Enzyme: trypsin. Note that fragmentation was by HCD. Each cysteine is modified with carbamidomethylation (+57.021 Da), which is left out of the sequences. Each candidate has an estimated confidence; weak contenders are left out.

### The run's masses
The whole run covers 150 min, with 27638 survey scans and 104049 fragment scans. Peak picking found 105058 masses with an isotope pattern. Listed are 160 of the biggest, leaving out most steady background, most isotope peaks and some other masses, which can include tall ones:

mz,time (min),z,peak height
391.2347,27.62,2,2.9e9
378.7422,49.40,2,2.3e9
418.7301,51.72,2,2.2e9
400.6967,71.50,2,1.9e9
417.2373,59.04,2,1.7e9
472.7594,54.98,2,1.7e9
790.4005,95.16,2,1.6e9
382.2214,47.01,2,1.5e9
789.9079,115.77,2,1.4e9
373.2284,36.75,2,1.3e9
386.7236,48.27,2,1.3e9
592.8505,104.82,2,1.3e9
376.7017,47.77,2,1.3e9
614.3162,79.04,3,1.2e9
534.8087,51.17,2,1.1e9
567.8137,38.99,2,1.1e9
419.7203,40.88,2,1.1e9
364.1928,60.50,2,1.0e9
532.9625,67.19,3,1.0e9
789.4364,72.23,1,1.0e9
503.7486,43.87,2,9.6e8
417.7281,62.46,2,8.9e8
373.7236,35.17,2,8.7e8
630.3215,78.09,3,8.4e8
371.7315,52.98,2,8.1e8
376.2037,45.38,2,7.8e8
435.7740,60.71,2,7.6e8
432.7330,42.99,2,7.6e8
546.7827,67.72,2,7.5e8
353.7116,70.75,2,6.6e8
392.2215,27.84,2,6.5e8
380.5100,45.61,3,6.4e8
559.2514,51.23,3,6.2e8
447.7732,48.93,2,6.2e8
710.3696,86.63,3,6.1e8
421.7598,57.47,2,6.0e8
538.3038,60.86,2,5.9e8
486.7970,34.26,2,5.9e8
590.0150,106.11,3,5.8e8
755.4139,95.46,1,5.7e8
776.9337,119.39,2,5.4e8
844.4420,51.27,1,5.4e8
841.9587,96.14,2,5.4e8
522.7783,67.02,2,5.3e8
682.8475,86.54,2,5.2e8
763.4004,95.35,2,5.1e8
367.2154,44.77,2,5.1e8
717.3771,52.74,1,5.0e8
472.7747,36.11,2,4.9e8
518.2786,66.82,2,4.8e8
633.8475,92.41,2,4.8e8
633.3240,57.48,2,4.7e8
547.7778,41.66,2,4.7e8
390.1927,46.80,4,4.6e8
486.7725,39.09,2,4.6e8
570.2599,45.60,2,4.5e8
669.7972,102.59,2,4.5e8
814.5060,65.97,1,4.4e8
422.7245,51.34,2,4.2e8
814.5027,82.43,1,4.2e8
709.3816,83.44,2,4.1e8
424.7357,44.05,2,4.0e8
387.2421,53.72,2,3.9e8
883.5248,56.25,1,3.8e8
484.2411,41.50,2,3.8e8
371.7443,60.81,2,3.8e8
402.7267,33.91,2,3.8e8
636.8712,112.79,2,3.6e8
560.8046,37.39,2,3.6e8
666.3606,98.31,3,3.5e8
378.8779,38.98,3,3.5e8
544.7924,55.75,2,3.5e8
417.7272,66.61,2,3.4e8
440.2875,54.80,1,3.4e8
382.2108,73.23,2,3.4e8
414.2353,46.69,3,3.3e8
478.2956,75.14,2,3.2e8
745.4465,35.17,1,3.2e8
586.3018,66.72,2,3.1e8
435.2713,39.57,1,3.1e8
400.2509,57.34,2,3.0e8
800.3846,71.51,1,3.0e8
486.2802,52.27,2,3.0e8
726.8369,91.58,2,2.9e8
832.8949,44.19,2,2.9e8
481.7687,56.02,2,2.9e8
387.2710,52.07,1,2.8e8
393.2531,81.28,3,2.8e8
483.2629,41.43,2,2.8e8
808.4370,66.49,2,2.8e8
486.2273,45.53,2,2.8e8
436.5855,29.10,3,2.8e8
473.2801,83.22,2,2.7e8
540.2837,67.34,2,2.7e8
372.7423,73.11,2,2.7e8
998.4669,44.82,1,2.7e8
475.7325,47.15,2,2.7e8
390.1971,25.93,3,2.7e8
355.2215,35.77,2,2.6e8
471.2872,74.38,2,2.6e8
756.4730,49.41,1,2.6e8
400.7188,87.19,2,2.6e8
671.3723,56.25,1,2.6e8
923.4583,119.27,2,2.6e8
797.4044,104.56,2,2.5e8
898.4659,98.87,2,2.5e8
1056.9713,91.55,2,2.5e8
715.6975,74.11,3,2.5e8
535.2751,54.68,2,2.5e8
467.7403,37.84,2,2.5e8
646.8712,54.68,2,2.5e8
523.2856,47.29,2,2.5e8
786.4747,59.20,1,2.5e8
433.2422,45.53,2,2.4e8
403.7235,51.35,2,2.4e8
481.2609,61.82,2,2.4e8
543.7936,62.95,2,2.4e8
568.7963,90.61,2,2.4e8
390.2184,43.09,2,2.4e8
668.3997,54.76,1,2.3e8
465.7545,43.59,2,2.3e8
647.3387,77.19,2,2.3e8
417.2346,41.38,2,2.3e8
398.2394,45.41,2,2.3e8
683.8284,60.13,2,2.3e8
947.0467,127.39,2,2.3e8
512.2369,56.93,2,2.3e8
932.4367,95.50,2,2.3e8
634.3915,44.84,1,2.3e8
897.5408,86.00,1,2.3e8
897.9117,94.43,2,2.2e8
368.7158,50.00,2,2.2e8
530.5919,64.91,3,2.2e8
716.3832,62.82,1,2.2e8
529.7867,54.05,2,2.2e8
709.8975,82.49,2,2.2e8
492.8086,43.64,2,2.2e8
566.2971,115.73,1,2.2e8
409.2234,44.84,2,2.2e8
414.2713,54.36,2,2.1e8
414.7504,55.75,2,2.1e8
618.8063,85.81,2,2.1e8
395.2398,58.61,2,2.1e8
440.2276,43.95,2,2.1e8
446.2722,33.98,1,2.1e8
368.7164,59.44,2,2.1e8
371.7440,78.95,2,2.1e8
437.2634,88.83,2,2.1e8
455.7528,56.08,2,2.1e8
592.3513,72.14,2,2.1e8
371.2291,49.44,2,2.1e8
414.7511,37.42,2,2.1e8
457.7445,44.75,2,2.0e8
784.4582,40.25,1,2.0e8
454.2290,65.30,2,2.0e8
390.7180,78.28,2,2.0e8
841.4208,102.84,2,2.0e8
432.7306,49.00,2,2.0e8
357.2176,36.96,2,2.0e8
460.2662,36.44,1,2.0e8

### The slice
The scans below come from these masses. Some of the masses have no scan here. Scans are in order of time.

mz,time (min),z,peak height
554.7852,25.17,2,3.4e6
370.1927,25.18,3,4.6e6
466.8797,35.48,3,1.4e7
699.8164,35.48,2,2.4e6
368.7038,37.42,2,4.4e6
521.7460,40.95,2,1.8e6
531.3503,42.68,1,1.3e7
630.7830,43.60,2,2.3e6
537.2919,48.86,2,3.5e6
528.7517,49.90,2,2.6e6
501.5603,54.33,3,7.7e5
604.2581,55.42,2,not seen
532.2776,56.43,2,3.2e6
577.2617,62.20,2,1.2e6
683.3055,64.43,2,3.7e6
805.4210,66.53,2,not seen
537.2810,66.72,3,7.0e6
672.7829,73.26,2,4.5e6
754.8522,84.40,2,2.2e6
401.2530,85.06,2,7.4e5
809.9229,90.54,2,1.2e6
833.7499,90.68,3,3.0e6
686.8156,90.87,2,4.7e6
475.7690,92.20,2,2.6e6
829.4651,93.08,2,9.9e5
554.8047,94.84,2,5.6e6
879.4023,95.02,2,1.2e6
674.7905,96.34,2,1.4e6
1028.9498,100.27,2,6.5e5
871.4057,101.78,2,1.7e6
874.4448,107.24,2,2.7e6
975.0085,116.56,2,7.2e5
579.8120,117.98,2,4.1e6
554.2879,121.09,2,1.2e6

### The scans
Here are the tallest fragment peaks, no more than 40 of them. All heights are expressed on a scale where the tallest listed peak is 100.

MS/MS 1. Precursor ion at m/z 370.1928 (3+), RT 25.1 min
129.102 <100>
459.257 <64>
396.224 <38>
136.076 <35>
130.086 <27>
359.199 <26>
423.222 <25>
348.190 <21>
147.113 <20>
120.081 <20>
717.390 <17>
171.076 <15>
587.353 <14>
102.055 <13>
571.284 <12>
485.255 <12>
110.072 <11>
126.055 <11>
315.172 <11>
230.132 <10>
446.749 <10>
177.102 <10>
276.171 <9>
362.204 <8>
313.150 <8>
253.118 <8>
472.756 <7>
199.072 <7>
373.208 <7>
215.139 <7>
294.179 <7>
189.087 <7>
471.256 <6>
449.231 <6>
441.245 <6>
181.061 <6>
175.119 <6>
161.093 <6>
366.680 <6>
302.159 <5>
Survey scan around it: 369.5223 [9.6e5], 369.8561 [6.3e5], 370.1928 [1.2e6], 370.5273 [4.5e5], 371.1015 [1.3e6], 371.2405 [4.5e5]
Fragment ions: 102.06 (a1), 120.08 (Imm-F), 129.10 (y1-H2O), 130.09 (y1-NH3), 147.11 (y1), 189.09 (a2), 199.07 (b2-H2O), 230.13 (y5²⁺), 276.17 (internal-FK), 294.18 (y6²⁺), 313.15 (internal-PGSA), 359.20 (y7-NH3²⁺), 362.20 (y4), 396.22 (y8²⁺), 441.25 (y5-H2O), 446.75 (y9²⁺), 459.26 (y5), 587.35 (y6), 717.39 (y7-NH3)
Possible identities:
1. ESTGFKPGSAK [0.99]

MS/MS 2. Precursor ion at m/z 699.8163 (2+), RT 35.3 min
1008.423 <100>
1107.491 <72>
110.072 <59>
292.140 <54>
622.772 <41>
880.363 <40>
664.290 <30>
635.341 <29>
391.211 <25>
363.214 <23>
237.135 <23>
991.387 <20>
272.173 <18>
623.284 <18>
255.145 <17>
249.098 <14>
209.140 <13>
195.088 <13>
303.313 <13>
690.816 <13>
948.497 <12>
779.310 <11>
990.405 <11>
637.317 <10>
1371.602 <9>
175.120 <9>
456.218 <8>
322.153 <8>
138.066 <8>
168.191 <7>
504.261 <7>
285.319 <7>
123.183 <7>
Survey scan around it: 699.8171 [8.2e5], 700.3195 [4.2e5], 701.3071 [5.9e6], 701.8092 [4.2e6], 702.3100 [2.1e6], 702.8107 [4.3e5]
Fragment ions: 110.07 (Imm-H), 175.12 (y1), 195.09 (internal-GH), 209.14 (internal-HV-CO), 237.14 (internal-HV), 255.15 (y2-NH3), 272.17 (y2), 292.14 (b3), 363.21 (a4), 391.21 (b4), 504.26 (y4), 622.77 (y10²⁺), 664.29 (y5), 690.82 (parent-H2O²⁺), 779.31 (y6), 880.36 (y7), 990.41 (y8-H2O), 991.39 (y8-NH3), 1008.42 (y8), 1107.49 (y9)
Possible identities:
1. PGHVQTDCTMPR [0.99]

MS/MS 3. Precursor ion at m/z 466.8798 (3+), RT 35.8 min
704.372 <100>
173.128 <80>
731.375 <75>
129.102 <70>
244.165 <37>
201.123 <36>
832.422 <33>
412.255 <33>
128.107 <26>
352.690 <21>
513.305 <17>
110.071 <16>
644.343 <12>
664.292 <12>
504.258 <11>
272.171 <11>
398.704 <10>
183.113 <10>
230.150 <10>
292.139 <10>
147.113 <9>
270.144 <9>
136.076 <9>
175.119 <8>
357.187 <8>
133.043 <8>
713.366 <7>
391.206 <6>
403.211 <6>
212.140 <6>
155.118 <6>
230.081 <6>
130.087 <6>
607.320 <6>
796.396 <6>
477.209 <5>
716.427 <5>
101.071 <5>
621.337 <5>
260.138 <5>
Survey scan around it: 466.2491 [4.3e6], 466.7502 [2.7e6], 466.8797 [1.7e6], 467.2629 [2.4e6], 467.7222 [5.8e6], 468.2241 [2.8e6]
The same neutral mass as scan 2, in a different charge state and at about the same time. Recurring here: scan 2's b3, b4, y1, y2, y4 and y5.
Fragment ions: 101.07 (Imm-Q), 110.07 (Imm-H), 133.04 (Imm-C(cam)), 175.12 (y1), 260.14 (b5²⁺), 272.17 (y2), 292.14 (b3), 391.21 (b4), 403.21 (y3), 504.26 (y4), 664.29 (y5)
Possible identities:
1. PGHVQTDCTMPR [0.90]

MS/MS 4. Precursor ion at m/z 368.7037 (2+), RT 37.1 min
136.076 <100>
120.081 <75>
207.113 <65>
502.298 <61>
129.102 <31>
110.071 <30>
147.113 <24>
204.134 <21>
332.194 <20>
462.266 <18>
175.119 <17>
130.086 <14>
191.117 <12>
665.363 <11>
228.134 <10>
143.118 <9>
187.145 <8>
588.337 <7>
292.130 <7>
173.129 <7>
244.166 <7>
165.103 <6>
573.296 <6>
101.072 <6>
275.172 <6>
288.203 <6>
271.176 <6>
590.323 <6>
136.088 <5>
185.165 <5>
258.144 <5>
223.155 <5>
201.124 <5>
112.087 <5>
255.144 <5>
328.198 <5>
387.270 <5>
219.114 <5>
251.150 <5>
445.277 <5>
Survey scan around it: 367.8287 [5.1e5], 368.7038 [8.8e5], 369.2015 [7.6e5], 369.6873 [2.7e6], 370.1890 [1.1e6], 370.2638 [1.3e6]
Fragment ions: 129.10 (y1-H2O), 130.09 (y1-NH3), 136.08 (Imm-Y), 147.11 (y1), 204.13 (y2), 207.11 (a2), 228.13 (internal-GLG), 258.14 (y3-NH3), 275.17 (y3), 292.13 (b3), 332.19 (y4), 445.28 (y5), 502.30 (y6), 665.36 (y7)
Possible identities:
1. AYGLGAGK [0.99]

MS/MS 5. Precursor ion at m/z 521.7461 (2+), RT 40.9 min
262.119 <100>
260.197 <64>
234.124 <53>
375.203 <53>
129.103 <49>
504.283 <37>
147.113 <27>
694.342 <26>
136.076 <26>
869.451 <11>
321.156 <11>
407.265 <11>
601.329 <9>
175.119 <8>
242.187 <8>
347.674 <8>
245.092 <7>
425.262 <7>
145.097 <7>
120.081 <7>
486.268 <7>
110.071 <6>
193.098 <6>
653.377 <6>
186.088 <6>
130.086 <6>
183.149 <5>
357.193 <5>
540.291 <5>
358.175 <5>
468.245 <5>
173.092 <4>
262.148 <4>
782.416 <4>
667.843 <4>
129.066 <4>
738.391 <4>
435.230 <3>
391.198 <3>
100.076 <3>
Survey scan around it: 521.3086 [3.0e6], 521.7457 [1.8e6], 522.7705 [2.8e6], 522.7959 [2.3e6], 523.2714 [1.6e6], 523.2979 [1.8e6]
Fragment ions: 129.07 (b2), 129.10 (y1-H2O), 130.09 (y1-NH3), 136.08 (Imm-Y), 147.11 (y1), 186.09 (b3), 347.67 (y6²⁺), 468.25 (y4), 694.34 (y6)
Possible identities:
1. AGGYPESYAK [0.99]

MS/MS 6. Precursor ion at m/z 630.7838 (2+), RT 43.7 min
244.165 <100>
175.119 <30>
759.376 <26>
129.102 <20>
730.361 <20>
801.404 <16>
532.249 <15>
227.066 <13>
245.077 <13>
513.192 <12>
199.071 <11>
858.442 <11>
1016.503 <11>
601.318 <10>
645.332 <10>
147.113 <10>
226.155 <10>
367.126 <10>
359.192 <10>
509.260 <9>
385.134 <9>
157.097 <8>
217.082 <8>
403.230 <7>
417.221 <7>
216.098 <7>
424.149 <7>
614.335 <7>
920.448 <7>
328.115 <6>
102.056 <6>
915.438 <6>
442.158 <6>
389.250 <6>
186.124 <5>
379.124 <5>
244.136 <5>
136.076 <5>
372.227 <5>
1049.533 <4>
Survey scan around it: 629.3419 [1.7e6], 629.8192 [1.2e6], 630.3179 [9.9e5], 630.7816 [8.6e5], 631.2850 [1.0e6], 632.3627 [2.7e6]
Fragment ions: 102.06 (a1), 129.10 (y1-H2O), 147.11 (y1), 216.10 (internal-TN), 217.08 (a2), 226.16 (y2-H2O), 227.07 (b2-H2O), 244.17 (y2), 245.08 (b2), 328.12 (b3-H2O), 359.19 (y3), 442.16 (b4-H2O), 513.19 (b5-H2O), 601.32 (y5), 730.36 (y6), 801.40 (y7), 915.44 (y8)
Possible identities:
1. EDTNAEEIDPK [0.99]
Likely also present: EDGTVNIDQNR, charge 2, m/z 630.79; its peaks: 175.12 (y1), 417.22 (y3), 532.25 (y4), 645.33 (y5), 759.38 (y6), 858.44 (y7)

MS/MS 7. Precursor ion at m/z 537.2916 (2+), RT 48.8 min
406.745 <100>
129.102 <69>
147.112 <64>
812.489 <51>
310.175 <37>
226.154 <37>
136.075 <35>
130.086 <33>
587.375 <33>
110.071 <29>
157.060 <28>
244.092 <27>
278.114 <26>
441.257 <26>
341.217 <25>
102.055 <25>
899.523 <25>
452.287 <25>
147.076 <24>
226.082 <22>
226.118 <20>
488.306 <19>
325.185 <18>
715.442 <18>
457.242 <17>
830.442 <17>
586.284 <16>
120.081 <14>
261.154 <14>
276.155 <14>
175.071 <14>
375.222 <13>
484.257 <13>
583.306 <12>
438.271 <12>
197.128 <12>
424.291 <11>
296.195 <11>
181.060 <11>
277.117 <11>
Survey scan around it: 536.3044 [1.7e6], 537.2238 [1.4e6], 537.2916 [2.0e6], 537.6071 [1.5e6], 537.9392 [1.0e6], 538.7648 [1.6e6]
Fragment ions: 102.06 (Imm-E), 129.10 (y1-H2O), 130.09 (y1-NH3), 147.08 (a2), 147.11 (y1), 157.06 (b2-H2O), 175.07 (b2), 226.12 (internal-PQ), 244.09 (b3-H2O), 276.16 (y2), 325.19 (internal-PQV), 341.22 (internal-QVL), 375.22 (y3), 406.75 (y7²⁺), 438.27 (internal-PQVL), 441.26 (y8-H2O²⁺), 488.31 (y4), 586.28 (b6), 587.38 (y5), 715.44 (y6), 812.49 (y7), 899.52 (y8)
Possible identities:
1. SSSPQVLVEK [0.90]

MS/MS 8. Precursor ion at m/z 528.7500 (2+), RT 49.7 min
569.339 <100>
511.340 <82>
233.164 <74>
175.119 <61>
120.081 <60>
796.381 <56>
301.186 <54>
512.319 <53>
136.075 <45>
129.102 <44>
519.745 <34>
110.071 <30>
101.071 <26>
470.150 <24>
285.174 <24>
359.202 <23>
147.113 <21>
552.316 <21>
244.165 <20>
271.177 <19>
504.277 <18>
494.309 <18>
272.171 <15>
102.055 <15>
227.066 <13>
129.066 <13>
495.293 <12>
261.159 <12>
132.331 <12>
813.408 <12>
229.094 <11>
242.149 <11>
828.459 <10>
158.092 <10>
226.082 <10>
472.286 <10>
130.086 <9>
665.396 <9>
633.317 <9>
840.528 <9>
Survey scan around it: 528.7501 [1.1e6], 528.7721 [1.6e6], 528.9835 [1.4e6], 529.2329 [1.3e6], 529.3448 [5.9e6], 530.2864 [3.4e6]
Fragment ions: 101.07 (a1), 102.06 (Imm-E), 158.09 (y1-NH3), 175.12 (y1), 226.08 (b2-H2O), 227.07 (b2-NH3), 272.17 (y2), 285.17 (y5²⁺), 359.20 (y3), 470.15 (b4-H2O), 472.29 (y4), 519.75 (parent-H2O²⁺), 552.32 (y5-NH3), 569.34 (y5), 796.38 (y7-NH3), 813.41 (y7)
Possible identities:
1. QDEDPLSPR [0.99]

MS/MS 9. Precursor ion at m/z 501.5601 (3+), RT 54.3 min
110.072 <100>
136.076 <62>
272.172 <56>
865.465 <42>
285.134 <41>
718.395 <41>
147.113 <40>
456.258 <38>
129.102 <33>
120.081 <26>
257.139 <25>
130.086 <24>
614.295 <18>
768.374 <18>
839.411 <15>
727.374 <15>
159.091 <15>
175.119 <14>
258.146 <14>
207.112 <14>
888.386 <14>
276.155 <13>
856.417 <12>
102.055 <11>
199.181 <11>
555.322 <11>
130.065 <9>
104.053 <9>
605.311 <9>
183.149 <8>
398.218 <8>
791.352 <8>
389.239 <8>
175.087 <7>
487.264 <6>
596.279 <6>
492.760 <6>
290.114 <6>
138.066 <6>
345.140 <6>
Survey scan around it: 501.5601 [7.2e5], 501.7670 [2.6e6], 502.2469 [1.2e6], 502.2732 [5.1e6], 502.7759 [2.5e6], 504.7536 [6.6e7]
Fragment ions: 102.06 (Imm-E), 110.07 (Imm-H), 129.10 (y1-H2O), 130.09 (y1-NH3), 147.11 (y1), 258.15 (y2-H2O), 276.16 (y2), 345.14 (internal-TDQ), 605.31 (y5)
Possible identities:
1. SNGHASTDQLSEEK [0.30]
2. FHDTEWATQDPR [0.20]
Another sequence also explains some of the peaks.

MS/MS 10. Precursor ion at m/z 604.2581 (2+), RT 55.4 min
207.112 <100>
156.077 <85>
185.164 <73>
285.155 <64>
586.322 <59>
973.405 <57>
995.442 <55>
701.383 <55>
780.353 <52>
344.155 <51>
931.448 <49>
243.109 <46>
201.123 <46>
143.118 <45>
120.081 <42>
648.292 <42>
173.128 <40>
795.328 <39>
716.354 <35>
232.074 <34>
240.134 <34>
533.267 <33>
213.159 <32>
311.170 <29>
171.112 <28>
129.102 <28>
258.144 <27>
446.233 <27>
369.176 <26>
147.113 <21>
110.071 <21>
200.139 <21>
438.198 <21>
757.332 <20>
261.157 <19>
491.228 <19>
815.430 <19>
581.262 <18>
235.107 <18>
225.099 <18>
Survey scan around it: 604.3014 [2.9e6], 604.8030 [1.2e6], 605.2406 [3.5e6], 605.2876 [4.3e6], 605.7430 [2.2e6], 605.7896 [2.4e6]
Fragment ions: 120.08 (Imm-F), 129.10 (y1-H2O), 147.11 (y1), 207.11 (a2), 235.11 (b2), 757.33 (y7), 973.41 (y9)
Possible identities:
1. SFSEDFSSSSK [0.60]

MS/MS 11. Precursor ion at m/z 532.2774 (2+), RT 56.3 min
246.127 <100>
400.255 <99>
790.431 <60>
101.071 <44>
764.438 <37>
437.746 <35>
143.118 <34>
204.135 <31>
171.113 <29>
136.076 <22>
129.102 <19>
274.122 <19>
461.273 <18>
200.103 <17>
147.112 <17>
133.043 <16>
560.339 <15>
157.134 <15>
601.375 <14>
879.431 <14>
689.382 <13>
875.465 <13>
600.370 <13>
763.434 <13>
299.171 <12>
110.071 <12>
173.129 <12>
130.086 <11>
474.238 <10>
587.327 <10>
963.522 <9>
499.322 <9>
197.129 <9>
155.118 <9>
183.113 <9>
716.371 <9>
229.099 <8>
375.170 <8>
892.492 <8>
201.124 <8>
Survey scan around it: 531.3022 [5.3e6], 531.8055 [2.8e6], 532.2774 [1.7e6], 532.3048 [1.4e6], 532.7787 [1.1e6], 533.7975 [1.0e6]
Fragment ions: 129.10 (y1-H2O), 130.09 (y1-NH3), 133.04 (a1), 147.11 (y1), 246.13 (a2), 274.12 (b2), 375.17 (b3), 461.27 (y4), 560.34 (y5), 689.38 (y6), 790.43 (y7)
Possible identities:
1. CLTEVSNLK [0.99]

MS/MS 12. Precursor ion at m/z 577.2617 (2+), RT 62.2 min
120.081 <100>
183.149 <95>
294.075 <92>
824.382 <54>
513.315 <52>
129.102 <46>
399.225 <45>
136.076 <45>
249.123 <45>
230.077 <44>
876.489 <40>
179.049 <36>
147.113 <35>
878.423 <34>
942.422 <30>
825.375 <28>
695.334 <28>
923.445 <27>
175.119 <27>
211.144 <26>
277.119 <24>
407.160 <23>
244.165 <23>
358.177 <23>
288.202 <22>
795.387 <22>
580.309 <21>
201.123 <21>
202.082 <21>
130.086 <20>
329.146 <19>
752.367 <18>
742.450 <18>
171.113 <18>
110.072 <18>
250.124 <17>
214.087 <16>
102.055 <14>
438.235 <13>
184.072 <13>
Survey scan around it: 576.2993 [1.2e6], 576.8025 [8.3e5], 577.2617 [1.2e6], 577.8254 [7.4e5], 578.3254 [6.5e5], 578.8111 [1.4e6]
Fragment ions: 102.06 (Imm-E), 136.08 (Imm-Y), 175.12 (y1), 202.08 (a2), 230.08 (b2), 288.20 (y2), 329.15 (b3), 580.31 (y4), 695.33 (y5), 824.38 (y6), 923.45 (y7)
Possible identities:
1. NDVEDYELR at M+1 [0.99]

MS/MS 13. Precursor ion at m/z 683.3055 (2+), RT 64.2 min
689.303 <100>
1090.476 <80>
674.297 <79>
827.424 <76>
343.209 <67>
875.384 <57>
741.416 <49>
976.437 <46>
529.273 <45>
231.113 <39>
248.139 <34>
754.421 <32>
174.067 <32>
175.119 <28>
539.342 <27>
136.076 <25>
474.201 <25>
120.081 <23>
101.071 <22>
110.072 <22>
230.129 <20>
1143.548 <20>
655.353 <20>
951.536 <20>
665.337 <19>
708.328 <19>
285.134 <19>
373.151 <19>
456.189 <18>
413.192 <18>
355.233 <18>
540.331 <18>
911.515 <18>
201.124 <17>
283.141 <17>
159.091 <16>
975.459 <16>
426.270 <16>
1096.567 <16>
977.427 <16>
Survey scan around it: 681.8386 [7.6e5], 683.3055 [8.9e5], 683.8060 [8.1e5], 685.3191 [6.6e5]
Fragment ions: 101.07 (a1), 120.08 (Imm-F), 159.09 (Imm-W), 175.12 (y1), 248.14 (a2), 343.21 (y3), 373.15 (b3-NH3), 474.20 (b4-NH3), 529.27 (y5), 674.30 (parent-H2O²⁺), 689.30 (y6), 875.38 (y7), 976.44 (y8), 1090.48 (y9)
Possible identities:
1. QFNTWCGEPAR [0.99]

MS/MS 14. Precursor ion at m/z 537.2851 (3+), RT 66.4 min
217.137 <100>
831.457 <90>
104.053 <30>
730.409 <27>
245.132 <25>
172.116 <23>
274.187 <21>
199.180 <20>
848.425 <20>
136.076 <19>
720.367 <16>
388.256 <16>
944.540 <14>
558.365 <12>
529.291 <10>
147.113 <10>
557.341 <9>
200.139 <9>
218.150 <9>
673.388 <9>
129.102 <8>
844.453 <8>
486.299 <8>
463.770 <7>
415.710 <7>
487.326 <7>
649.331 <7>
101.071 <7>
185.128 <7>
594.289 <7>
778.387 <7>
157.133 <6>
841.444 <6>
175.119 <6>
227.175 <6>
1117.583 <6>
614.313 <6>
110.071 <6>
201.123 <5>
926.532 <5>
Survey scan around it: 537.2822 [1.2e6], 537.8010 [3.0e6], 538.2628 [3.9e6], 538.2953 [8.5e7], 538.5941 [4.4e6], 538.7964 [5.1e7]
Fragment ions: 101.07 (Imm-Q), 110.07 (Imm-H), 129.10 (y1-H2O), 136.08 (Imm-Y), 147.11 (y1), 200.14 (a2), 1117.58 (y10)
Possible identities:
1. NLQHPPIYNLDTGK [0.60]

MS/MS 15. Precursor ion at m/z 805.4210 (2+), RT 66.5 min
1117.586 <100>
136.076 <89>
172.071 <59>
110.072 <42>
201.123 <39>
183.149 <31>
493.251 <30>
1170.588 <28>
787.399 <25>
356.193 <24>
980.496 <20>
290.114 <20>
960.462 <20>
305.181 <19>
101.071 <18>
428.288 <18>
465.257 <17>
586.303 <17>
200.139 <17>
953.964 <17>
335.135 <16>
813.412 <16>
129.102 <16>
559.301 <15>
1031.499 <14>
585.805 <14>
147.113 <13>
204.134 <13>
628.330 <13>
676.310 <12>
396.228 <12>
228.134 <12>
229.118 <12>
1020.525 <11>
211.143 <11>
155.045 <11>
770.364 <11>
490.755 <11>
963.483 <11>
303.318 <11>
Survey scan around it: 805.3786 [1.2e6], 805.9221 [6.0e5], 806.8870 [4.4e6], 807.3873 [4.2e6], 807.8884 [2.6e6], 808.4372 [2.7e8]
Fragment ions: 101.07 (Imm-Q), 110.07 (Imm-H), 129.10 (y1-H2O), 136.08 (Imm-Y), 147.11 (y1), 183.15 (internal-PI-CO), 200.14 (a2), 201.12 (internal-LD-CO), 204.13 (y2), 211.14 (internal-PI), 228.13 (b2), 229.12 (internal-LD), 305.18 (y3), 356.19 (b3), 465.26 (a4), 493.25 (b4), 559.30 (y10²⁺), 1020.53 (y9), 1117.59 (y10)
Possible identities:
1. NLQHPPIYNLDTGK [0.99]

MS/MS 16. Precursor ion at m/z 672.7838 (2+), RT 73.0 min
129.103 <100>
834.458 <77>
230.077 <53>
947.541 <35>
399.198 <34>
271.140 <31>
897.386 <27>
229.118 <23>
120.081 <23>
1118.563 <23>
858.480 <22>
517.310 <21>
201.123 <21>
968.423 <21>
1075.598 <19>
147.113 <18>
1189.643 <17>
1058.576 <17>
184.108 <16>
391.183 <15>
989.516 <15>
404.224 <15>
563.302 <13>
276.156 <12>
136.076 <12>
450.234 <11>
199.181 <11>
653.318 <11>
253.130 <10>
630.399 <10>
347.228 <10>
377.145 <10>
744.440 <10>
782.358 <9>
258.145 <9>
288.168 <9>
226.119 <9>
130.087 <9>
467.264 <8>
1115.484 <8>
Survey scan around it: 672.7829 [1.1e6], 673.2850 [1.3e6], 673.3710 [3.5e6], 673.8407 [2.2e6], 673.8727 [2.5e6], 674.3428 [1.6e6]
Fragment ions: 120.08 (Imm-F), 129.10 (y1-H2O), 130.09 (y1-NH3), 136.08 (Imm-Y), 147.11 (y1), 230.08 (b2), 258.15 (y2-H2O), 276.16 (y2), 377.15 (b3), 391.18 (y3), 653.32 (y5), 782.36 (y6), 897.39 (y7), 968.42 (y8), 1115.48 (y9)
Possible identities:
1. DNFADEYVDEK [0.99]

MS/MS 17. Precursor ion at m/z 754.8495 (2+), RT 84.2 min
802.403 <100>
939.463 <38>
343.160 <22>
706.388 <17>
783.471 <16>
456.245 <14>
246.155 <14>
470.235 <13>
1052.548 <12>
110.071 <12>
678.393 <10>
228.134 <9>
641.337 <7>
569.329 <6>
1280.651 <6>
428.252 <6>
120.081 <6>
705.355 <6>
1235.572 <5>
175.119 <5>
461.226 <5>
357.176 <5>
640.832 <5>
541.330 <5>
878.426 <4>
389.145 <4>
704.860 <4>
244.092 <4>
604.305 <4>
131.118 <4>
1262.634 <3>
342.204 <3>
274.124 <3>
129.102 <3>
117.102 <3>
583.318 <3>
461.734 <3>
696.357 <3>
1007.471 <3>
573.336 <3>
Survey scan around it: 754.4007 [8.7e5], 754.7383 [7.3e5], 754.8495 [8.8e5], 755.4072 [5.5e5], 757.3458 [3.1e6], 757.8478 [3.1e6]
Fragment ions: 129.10 (y1-H2O), 274.12 (b2), 389.15 (b3), 878.43 (y7), 1007.47 (y8), 1235.57 (y10)
Possible identities:
1. LCDLETQLEMEK [0.90]

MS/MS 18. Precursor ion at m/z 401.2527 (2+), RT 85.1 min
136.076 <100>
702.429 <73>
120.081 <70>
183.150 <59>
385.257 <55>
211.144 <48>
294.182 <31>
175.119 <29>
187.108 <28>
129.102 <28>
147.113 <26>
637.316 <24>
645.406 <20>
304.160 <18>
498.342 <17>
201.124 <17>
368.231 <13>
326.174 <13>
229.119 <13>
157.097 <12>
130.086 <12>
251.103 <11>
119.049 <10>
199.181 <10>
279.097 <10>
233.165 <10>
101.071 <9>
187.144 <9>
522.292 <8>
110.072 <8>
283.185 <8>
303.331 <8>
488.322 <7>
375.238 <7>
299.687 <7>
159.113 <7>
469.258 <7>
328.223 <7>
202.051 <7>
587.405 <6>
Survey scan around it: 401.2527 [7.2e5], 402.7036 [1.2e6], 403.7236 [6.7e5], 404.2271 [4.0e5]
Fragment ions: 120.08 (Imm-F), 129.10 (a2), 157.10 (b2), 175.12 (y1), 304.16 (b3), 368.23 (y3-NH3), 385.26 (y3), 498.34 (y4), 645.41 (y5), 702.43 (y6)
Possible identities:
1. VGFLPIR [0.98]

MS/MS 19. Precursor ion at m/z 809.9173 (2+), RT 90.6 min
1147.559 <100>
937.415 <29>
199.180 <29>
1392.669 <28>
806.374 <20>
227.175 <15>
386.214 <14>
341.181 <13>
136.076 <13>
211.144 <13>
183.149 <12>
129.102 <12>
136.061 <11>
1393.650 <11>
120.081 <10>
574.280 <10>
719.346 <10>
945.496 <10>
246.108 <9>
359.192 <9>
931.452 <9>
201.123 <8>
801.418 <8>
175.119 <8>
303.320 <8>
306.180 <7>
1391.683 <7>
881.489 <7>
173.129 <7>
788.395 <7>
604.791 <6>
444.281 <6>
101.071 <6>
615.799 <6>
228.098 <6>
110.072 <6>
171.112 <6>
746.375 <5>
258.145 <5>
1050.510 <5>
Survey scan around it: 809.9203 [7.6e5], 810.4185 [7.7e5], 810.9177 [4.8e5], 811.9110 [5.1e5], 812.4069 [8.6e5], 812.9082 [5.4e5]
Fragment ions: 173.13 (internal-LS-CO), 175.12 (y1), 183.15 (internal-PI-CO), 199.18 (a2), 201.12 (internal-LS), 211.14 (internal-PI), 227.18 (b2), 228.10 (internal-SGT-H2O), 246.11 (internal-SGT), 258.15 (internal-LSG), 359.19 (internal-LSGT), 386.21 (y3), 574.28 (y10²⁺), 615.80 (y11-H2O²⁺), 719.35 (y6), 801.42 (parent-NH3²⁺), 806.37 (y7), 937.42 (y8), 1050.51 (y9), 1147.56 (y10), 1392.67 (y13)
Possible identities:
1. LLSGTPIMSTMTPNR [0.99]

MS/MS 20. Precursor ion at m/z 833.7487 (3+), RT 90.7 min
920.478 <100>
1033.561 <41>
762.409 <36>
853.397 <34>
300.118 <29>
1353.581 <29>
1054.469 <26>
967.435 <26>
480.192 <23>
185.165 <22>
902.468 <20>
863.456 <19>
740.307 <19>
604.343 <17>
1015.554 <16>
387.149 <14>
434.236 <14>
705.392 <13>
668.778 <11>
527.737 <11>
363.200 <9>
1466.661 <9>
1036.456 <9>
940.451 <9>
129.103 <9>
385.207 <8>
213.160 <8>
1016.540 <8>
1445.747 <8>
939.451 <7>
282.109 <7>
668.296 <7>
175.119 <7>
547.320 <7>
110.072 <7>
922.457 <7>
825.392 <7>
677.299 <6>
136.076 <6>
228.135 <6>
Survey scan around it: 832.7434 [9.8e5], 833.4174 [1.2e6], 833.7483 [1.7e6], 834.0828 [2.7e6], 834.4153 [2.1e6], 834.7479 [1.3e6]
Fragment ions: 110.07 (Imm-H), 136.08 (Imm-Y), 175.12 (y1), 228.14 (internal-LN), 282.11 (internal-PSD-H2O), 300.12 (internal-PSD), 363.20 (y3), 387.15 (internal-SPSD), 434.24 (y4), 480.19 (b4), 527.74 (b9²⁺), 547.32 (y5), 604.34 (y6), 668.30 (b12-H2O²⁺), 668.78 (b12-NH3²⁺), 677.30 (b12²⁺), 705.39 (y7), 740.31 (b6), 762.41 (y8), 853.40 (b7), 863.46 (y9), 902.47 (y10-H2O), 920.48 (y10), 939.45 (b18-H2O²⁺), 967.44 (b8), 1015.55 (y11-H2O), 1016.54 (y11-NH3), 1033.56 (y11), 1036.46 (b9-H2O), 1054.47 (b9), 1353.58 (b12), 1445.75 (y15), 1466.66 (b13)
Possible identities:
1. HNNNPYLNSPSDILGTGTGIASTR [0.99]

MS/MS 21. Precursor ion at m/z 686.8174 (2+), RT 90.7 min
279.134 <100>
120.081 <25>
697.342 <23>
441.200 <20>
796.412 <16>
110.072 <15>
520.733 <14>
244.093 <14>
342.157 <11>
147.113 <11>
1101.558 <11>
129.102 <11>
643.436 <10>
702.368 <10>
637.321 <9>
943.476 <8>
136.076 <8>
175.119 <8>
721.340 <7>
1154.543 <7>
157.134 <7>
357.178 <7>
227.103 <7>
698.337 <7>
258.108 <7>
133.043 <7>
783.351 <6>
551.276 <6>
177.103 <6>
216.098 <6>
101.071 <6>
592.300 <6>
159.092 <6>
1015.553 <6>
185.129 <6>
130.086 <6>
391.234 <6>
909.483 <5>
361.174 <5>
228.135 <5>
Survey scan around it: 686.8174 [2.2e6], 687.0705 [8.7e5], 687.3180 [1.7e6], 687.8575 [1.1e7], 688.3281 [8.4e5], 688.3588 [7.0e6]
Fragment ions: 101.07 (Imm-Q), 136.08 (Imm-Y), 279.13 (y2), 441.20 (internal-PEVD), 637.32 (internal-PEVDPV), 783.35 (b7), 1154.54 (y10-H2O)
Possible identities:
1. AEQEPEVDPVPY [0.60]

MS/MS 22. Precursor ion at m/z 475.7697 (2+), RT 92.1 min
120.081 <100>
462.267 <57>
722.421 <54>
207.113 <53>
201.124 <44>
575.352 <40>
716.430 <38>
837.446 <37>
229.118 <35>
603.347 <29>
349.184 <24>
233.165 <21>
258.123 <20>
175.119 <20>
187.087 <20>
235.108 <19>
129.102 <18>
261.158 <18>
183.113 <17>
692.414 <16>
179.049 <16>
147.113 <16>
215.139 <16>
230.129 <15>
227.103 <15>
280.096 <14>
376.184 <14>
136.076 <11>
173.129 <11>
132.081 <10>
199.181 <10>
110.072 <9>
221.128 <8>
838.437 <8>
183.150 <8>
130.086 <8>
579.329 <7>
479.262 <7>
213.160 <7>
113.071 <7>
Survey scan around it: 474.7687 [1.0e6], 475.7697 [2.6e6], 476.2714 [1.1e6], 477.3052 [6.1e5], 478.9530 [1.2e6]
Fragment ions: 120.08 (Imm-F), 175.12 (y1), 201.12 (a2), 229.12 (b2), 233.17 (internal-FL-CO), 261.16 (internal-FL), 349.18 (y3), 376.18 (b3), 462.27 (y4), 575.35 (y5), 722.42 (y6), 837.45 (y7)
Possible identities:
1. LDFLLSSR [0.99]

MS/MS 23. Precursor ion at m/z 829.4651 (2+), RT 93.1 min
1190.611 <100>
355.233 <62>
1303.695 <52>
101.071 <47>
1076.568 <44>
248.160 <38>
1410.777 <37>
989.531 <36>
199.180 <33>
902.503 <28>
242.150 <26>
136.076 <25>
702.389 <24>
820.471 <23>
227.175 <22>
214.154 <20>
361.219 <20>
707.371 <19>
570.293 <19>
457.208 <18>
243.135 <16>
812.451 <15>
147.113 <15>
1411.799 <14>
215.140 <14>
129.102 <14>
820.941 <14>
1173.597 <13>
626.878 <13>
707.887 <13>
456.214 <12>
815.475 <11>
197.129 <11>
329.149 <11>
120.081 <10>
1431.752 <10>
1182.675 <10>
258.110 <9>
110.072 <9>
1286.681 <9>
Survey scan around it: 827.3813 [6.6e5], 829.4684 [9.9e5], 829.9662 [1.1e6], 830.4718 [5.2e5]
Fragment ions: 101.07 (Imm-Q), 199.18 (a2), 214.15 (internal-LQ-CO), 227.18 (b2), 242.15 (internal-LQ), 355.23 (b3), 361.22 (y3), 702.39 (y6), 707.37 (y13-H2O²⁺), 815.48 (y7), 902.50 (y8), 989.53 (y9), 1076.57 (y10), 1190.61 (y11), 1303.70 (y12), 1431.75 (y13)
Possible identities:
1. LLQINSSSINNLSVR [0.99]

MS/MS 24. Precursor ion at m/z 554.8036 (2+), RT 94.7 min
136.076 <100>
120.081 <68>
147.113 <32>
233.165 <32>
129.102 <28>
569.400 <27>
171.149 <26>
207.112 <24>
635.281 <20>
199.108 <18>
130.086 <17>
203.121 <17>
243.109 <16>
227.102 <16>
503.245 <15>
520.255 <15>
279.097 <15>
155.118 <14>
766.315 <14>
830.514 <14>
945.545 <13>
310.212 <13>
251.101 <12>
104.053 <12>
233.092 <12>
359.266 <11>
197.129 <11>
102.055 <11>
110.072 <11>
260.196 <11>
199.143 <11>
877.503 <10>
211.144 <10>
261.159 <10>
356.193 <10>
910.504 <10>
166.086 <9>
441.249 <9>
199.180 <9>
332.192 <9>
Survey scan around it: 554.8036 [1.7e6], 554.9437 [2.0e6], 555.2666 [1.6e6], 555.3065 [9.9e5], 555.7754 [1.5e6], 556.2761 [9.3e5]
Fragment ions: 120.08 (Imm-F), 129.10 (y1-H2O), 130.09 (y1-NH3), 136.08 (Imm-Y), 147.11 (y1), 211.14 (internal-PI), 251.10 (a2), 260.20 (y2), 279.10 (b2), 310.21 (internal-PIV), 359.27 (y3), 569.40 (y5), 830.51 (y7), 945.55 (y8)
Possible identities:
1. YDNFPIVLK [0.99]

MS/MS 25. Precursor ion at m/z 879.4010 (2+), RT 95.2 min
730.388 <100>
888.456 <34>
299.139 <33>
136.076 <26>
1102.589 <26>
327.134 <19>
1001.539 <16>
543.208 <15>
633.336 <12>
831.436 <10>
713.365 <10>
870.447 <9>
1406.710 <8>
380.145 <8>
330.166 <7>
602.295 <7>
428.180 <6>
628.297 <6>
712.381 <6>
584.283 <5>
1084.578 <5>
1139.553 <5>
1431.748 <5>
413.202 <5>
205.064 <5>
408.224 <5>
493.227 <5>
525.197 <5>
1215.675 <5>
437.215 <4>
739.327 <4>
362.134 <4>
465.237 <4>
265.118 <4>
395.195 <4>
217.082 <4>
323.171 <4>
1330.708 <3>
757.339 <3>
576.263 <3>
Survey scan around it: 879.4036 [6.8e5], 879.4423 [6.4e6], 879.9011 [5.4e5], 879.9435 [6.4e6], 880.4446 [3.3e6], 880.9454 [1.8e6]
Fragment ions: 205.06 (b2), 437.22 (y7-H2O²⁺), 1139.55 (y9), 1406.71 (y12)
Possible identities:
1. GM[Oxidation]M[Oxidation]PGLTFSNELICR [0.60]

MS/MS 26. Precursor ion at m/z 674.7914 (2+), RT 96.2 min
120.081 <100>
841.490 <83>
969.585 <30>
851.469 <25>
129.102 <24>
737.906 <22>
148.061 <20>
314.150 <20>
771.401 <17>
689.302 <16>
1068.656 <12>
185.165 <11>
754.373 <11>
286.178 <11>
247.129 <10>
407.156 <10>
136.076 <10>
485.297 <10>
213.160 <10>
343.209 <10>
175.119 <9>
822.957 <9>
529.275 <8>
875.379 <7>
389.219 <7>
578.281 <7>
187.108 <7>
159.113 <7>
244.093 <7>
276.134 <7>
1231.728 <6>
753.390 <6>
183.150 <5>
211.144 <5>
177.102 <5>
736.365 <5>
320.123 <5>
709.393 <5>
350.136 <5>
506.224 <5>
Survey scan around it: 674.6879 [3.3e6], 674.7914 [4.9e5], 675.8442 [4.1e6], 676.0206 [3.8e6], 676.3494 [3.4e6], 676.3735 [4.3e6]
Against scan 13, the neutral mass is about 17.03 Da lighter. Shared peaks include scan 13's y1, y3, y5, y6 and y7.
Fragment ions: 120.08 (Imm-F), 175.12 (y1), 343.21 (y3), 529.28 (y5), 689.30 (y6), 875.38 (y7)
Possible identities:
1. [Gln->pyro-Glu]-QFNTWCGEPAR [0.99]

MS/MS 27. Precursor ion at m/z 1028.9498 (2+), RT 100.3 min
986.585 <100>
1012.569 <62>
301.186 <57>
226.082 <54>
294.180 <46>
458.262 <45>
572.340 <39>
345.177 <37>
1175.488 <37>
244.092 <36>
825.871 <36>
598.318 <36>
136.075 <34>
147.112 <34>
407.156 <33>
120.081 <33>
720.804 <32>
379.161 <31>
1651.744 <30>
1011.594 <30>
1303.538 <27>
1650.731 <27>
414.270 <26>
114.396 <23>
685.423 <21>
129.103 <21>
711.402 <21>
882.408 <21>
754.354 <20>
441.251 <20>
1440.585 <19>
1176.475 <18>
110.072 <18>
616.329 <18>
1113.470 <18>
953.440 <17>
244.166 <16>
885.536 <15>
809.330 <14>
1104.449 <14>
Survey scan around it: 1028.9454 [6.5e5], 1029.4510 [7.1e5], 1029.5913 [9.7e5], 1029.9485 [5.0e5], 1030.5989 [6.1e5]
Fragment ions: 110.07 (Imm-H), 120.08 (Imm-F), 129.10 (y1-H2O), 136.08 (Imm-Y), 147.11 (y1), 226.08 (b2-H2O), 244.09 (b2), 294.18 (y2), 379.16 (a3), 407.16 (b3), 441.25 (y3), 720.80 (y11²⁺), 754.35 (b6), 825.87 (y13²⁺), 882.41 (b7), 953.44 (b8), 1104.45 (y8), 1113.47 (b9), 1175.49 (y9), 1303.54 (y10), 1440.59 (y11), 1650.73 (y13), 1651.74 (y13+i)
Possible identities:
1. [Acetyl]-SNYPLHQACMENEFFK [0.99]

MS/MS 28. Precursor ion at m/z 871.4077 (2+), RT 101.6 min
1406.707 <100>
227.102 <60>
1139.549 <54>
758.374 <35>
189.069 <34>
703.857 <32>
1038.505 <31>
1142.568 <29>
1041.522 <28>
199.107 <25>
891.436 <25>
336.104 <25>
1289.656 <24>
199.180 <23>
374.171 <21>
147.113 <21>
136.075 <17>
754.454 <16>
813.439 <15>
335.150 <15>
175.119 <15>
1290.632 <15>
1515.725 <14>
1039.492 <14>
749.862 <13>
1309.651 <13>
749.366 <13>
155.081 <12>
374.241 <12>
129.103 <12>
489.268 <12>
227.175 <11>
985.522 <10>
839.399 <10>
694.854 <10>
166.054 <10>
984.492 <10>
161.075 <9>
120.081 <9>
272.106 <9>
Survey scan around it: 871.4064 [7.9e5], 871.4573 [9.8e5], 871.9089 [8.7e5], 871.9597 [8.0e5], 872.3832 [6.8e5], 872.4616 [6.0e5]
Fragment ions: 120.08 (Imm-F), 155.08 (internal-PG), 161.08 (a2), 175.12 (y1), 189.07 (b2), 199.18 (internal-LI-CO), 227.18 (internal-LI), 272.11 (b3-CH4SO), 335.15 (y2), 336.10 (b3), 694.85 (y12-H2O²⁺), 703.86 (y12²⁺), 891.44 (y7), 1038.51 (y8), 1139.55 (y9), 1309.65 (y11), 1406.71 (y12)
Possible identities:
1. GMM[Oxidation]PGLTFSNELICR [0.95]

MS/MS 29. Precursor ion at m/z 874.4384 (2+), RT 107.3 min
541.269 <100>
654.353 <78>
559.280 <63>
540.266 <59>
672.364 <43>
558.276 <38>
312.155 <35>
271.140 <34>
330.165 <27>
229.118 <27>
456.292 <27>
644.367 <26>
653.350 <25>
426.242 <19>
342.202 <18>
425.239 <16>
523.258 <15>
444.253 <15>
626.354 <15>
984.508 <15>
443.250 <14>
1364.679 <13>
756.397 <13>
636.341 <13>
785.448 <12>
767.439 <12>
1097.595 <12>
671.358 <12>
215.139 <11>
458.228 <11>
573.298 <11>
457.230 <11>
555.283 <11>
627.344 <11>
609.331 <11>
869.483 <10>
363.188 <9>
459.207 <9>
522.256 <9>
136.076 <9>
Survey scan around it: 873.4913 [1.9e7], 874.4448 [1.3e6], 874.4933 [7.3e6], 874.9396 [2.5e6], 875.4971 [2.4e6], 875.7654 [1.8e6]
Fragment ions: 136.08 (Imm-Y), 215.14 (b2), 426.24 (y8-H2O²⁺), 456.29 (y4), 756.40 (y7), 869.48 (y8), 984.51 (y9), 1097.60 (y10)
Possible identities:
1. LTYDSALDIANDPLAR [0.80]
2. LTDYSALDIANDPLAR [0.05]
Two adjacent residues could be the other way round.

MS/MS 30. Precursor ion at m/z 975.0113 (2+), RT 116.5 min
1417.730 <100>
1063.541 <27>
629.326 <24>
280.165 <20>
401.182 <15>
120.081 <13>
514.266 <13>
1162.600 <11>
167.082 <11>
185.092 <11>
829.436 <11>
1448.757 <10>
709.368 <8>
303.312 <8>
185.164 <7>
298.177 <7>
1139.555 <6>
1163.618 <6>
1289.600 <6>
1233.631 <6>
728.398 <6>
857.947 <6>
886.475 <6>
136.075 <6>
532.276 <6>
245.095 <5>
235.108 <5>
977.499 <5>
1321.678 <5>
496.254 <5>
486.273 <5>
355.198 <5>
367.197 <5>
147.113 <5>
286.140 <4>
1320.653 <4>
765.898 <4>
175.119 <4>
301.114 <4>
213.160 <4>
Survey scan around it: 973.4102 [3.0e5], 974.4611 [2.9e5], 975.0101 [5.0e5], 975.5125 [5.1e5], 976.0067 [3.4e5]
Fragment ions: 120.08 (Imm-F), 167.08 (internal-SP-H2O), 175.12 (y1), 185.09 (internal-SP), 235.11 (b2), 280.17 (internal-PSL-H2O), 298.18 (internal-PSL), 355.20 (internal-PSAV), 401.18 (b4-H2O), 514.27 (b5-H2O), 532.28 (b5), 629.33 (b6), 709.37 (y13²⁺), 728.40 (y6), 765.90 (y14²⁺), 829.44 (y7), 857.95 (y16²⁺), 886.48 (b9), 1063.54 (y9), 1162.60 (y10), 1233.63 (y11), 1417.73 (b14)
Possible identities:
1. FSPSLPSAVSFTVPEVER [0.90]

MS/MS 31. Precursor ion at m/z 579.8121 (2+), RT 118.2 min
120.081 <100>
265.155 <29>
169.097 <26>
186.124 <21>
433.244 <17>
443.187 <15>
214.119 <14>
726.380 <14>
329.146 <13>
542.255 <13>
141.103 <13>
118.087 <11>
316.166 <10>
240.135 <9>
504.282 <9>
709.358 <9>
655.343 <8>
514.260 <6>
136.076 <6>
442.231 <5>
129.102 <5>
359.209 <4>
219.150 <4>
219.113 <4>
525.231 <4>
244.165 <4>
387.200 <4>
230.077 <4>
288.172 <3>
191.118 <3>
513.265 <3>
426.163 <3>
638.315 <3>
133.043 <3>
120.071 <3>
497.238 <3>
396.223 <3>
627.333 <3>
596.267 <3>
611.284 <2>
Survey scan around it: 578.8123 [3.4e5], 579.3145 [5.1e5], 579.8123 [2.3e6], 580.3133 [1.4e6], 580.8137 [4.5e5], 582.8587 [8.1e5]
Fragment ions: 118.09 (y1), 120.08 (Imm-F), 141.10 (internal-AP-CO), 169.10 (internal-AP), 186.12 (a2), 191.12 (internal-AF-CO), 214.12 (b2), 219.11 (internal-AF), 230.08 (internal-ND), 240.14 (internal-APA), 265.16 (y2), 316.17 (internal-PAF), 329.15 (internal-VND), 387.20 (internal-APAF), 426.16 (b4-NH3), 433.24 (y4), 442.23 (internal-NDVI), 443.19 (b4), 504.28 (y5), 514.26 (a5), 525.23 (b5-NH3), 542.26 (b5), 638.32 (b6-NH3), 655.34 (b6), 709.36 (b7-NH3), 726.38 (b7)
Possible identities:
1. NVNDVIAPAFV [0.99]

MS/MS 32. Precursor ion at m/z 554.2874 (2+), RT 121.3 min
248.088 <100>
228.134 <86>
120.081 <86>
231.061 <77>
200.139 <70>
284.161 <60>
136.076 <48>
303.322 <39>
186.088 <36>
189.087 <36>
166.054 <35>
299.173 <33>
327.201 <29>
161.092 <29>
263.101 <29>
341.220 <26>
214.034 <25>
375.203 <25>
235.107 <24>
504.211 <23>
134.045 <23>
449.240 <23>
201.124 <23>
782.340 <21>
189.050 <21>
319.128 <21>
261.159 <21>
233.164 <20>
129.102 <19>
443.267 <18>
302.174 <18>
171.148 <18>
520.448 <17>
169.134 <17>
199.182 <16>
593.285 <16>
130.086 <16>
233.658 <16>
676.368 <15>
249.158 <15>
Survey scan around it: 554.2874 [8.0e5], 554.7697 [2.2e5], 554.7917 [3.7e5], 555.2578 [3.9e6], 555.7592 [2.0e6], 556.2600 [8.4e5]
Fragment ions: 120.08 (Imm-F), 134.05 (y1), 161.09 (a2), 189.09 (b2), 231.06 (y2-NH3), 248.09 (y2), 284.16 (b3-H2O), 299.17 (internal-NLA), 302.17 (b3), 319.13 (y3), 341.22 (internal-LNL), 375.20 (internal-FLN), 449.24 (b4), 676.37 (b6)
Possible identities:
1. TSLFLNLAND [0.99]

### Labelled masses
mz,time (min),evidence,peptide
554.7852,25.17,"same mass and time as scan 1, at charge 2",ESTGFKPGSAK
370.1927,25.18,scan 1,ESTGFKPGSAK
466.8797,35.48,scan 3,PGHVQTDCTMPR
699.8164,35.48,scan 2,PGHVQTDCTMPR
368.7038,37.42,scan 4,AYGLGAGK
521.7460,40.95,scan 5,AGGYPESYAK
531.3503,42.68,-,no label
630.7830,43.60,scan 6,EDTNAEEIDPK
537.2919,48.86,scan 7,SSSPQVLVEK
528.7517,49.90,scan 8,QDEDPLSPR
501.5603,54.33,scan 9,SNGHASTDQLSEEK (only a guess)
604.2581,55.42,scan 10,SFSEDFSSSSK (uncertain)
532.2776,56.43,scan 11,CLTEVSNLK
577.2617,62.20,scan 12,NDVEDYELR at M+1
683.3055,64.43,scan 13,QFNTWCGEPAR
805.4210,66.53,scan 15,NLQHPPIYNLDTGK
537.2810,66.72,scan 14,NLQHPPIYNLDTGK (uncertain)
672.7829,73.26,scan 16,DNFADEYVDEK
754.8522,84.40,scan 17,LCDLETQLEMEK
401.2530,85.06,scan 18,VGFLPIR
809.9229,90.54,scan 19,LLSGTPIMSTMTPNR
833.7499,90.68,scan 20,HNNNPYLNSPSDILGTGTGIASTR
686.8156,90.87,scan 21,AEQEPEVDPVPY (uncertain)
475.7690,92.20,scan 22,LDFLLSSR
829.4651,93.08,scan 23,LLQINSSSINNLSVR
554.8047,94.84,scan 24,YDNFPIVLK
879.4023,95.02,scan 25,GM[Oxidation]M[Oxidation]PGLTFSNELICR (uncertain)
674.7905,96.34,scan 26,[Gln->pyro-Glu]-QFNTWCGEPAR
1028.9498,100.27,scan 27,[Acetyl]-SNYPLHQACMENEFFK
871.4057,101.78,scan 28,GMM[Oxidation]PGLTFSNELICR
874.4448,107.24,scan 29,LTYDSALDIANDPLAR (uncertain)
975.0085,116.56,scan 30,FSPSLPSAVSFTVPEVER
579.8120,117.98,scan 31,NVNDVIAPAFV
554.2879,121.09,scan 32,TSLFLNLAND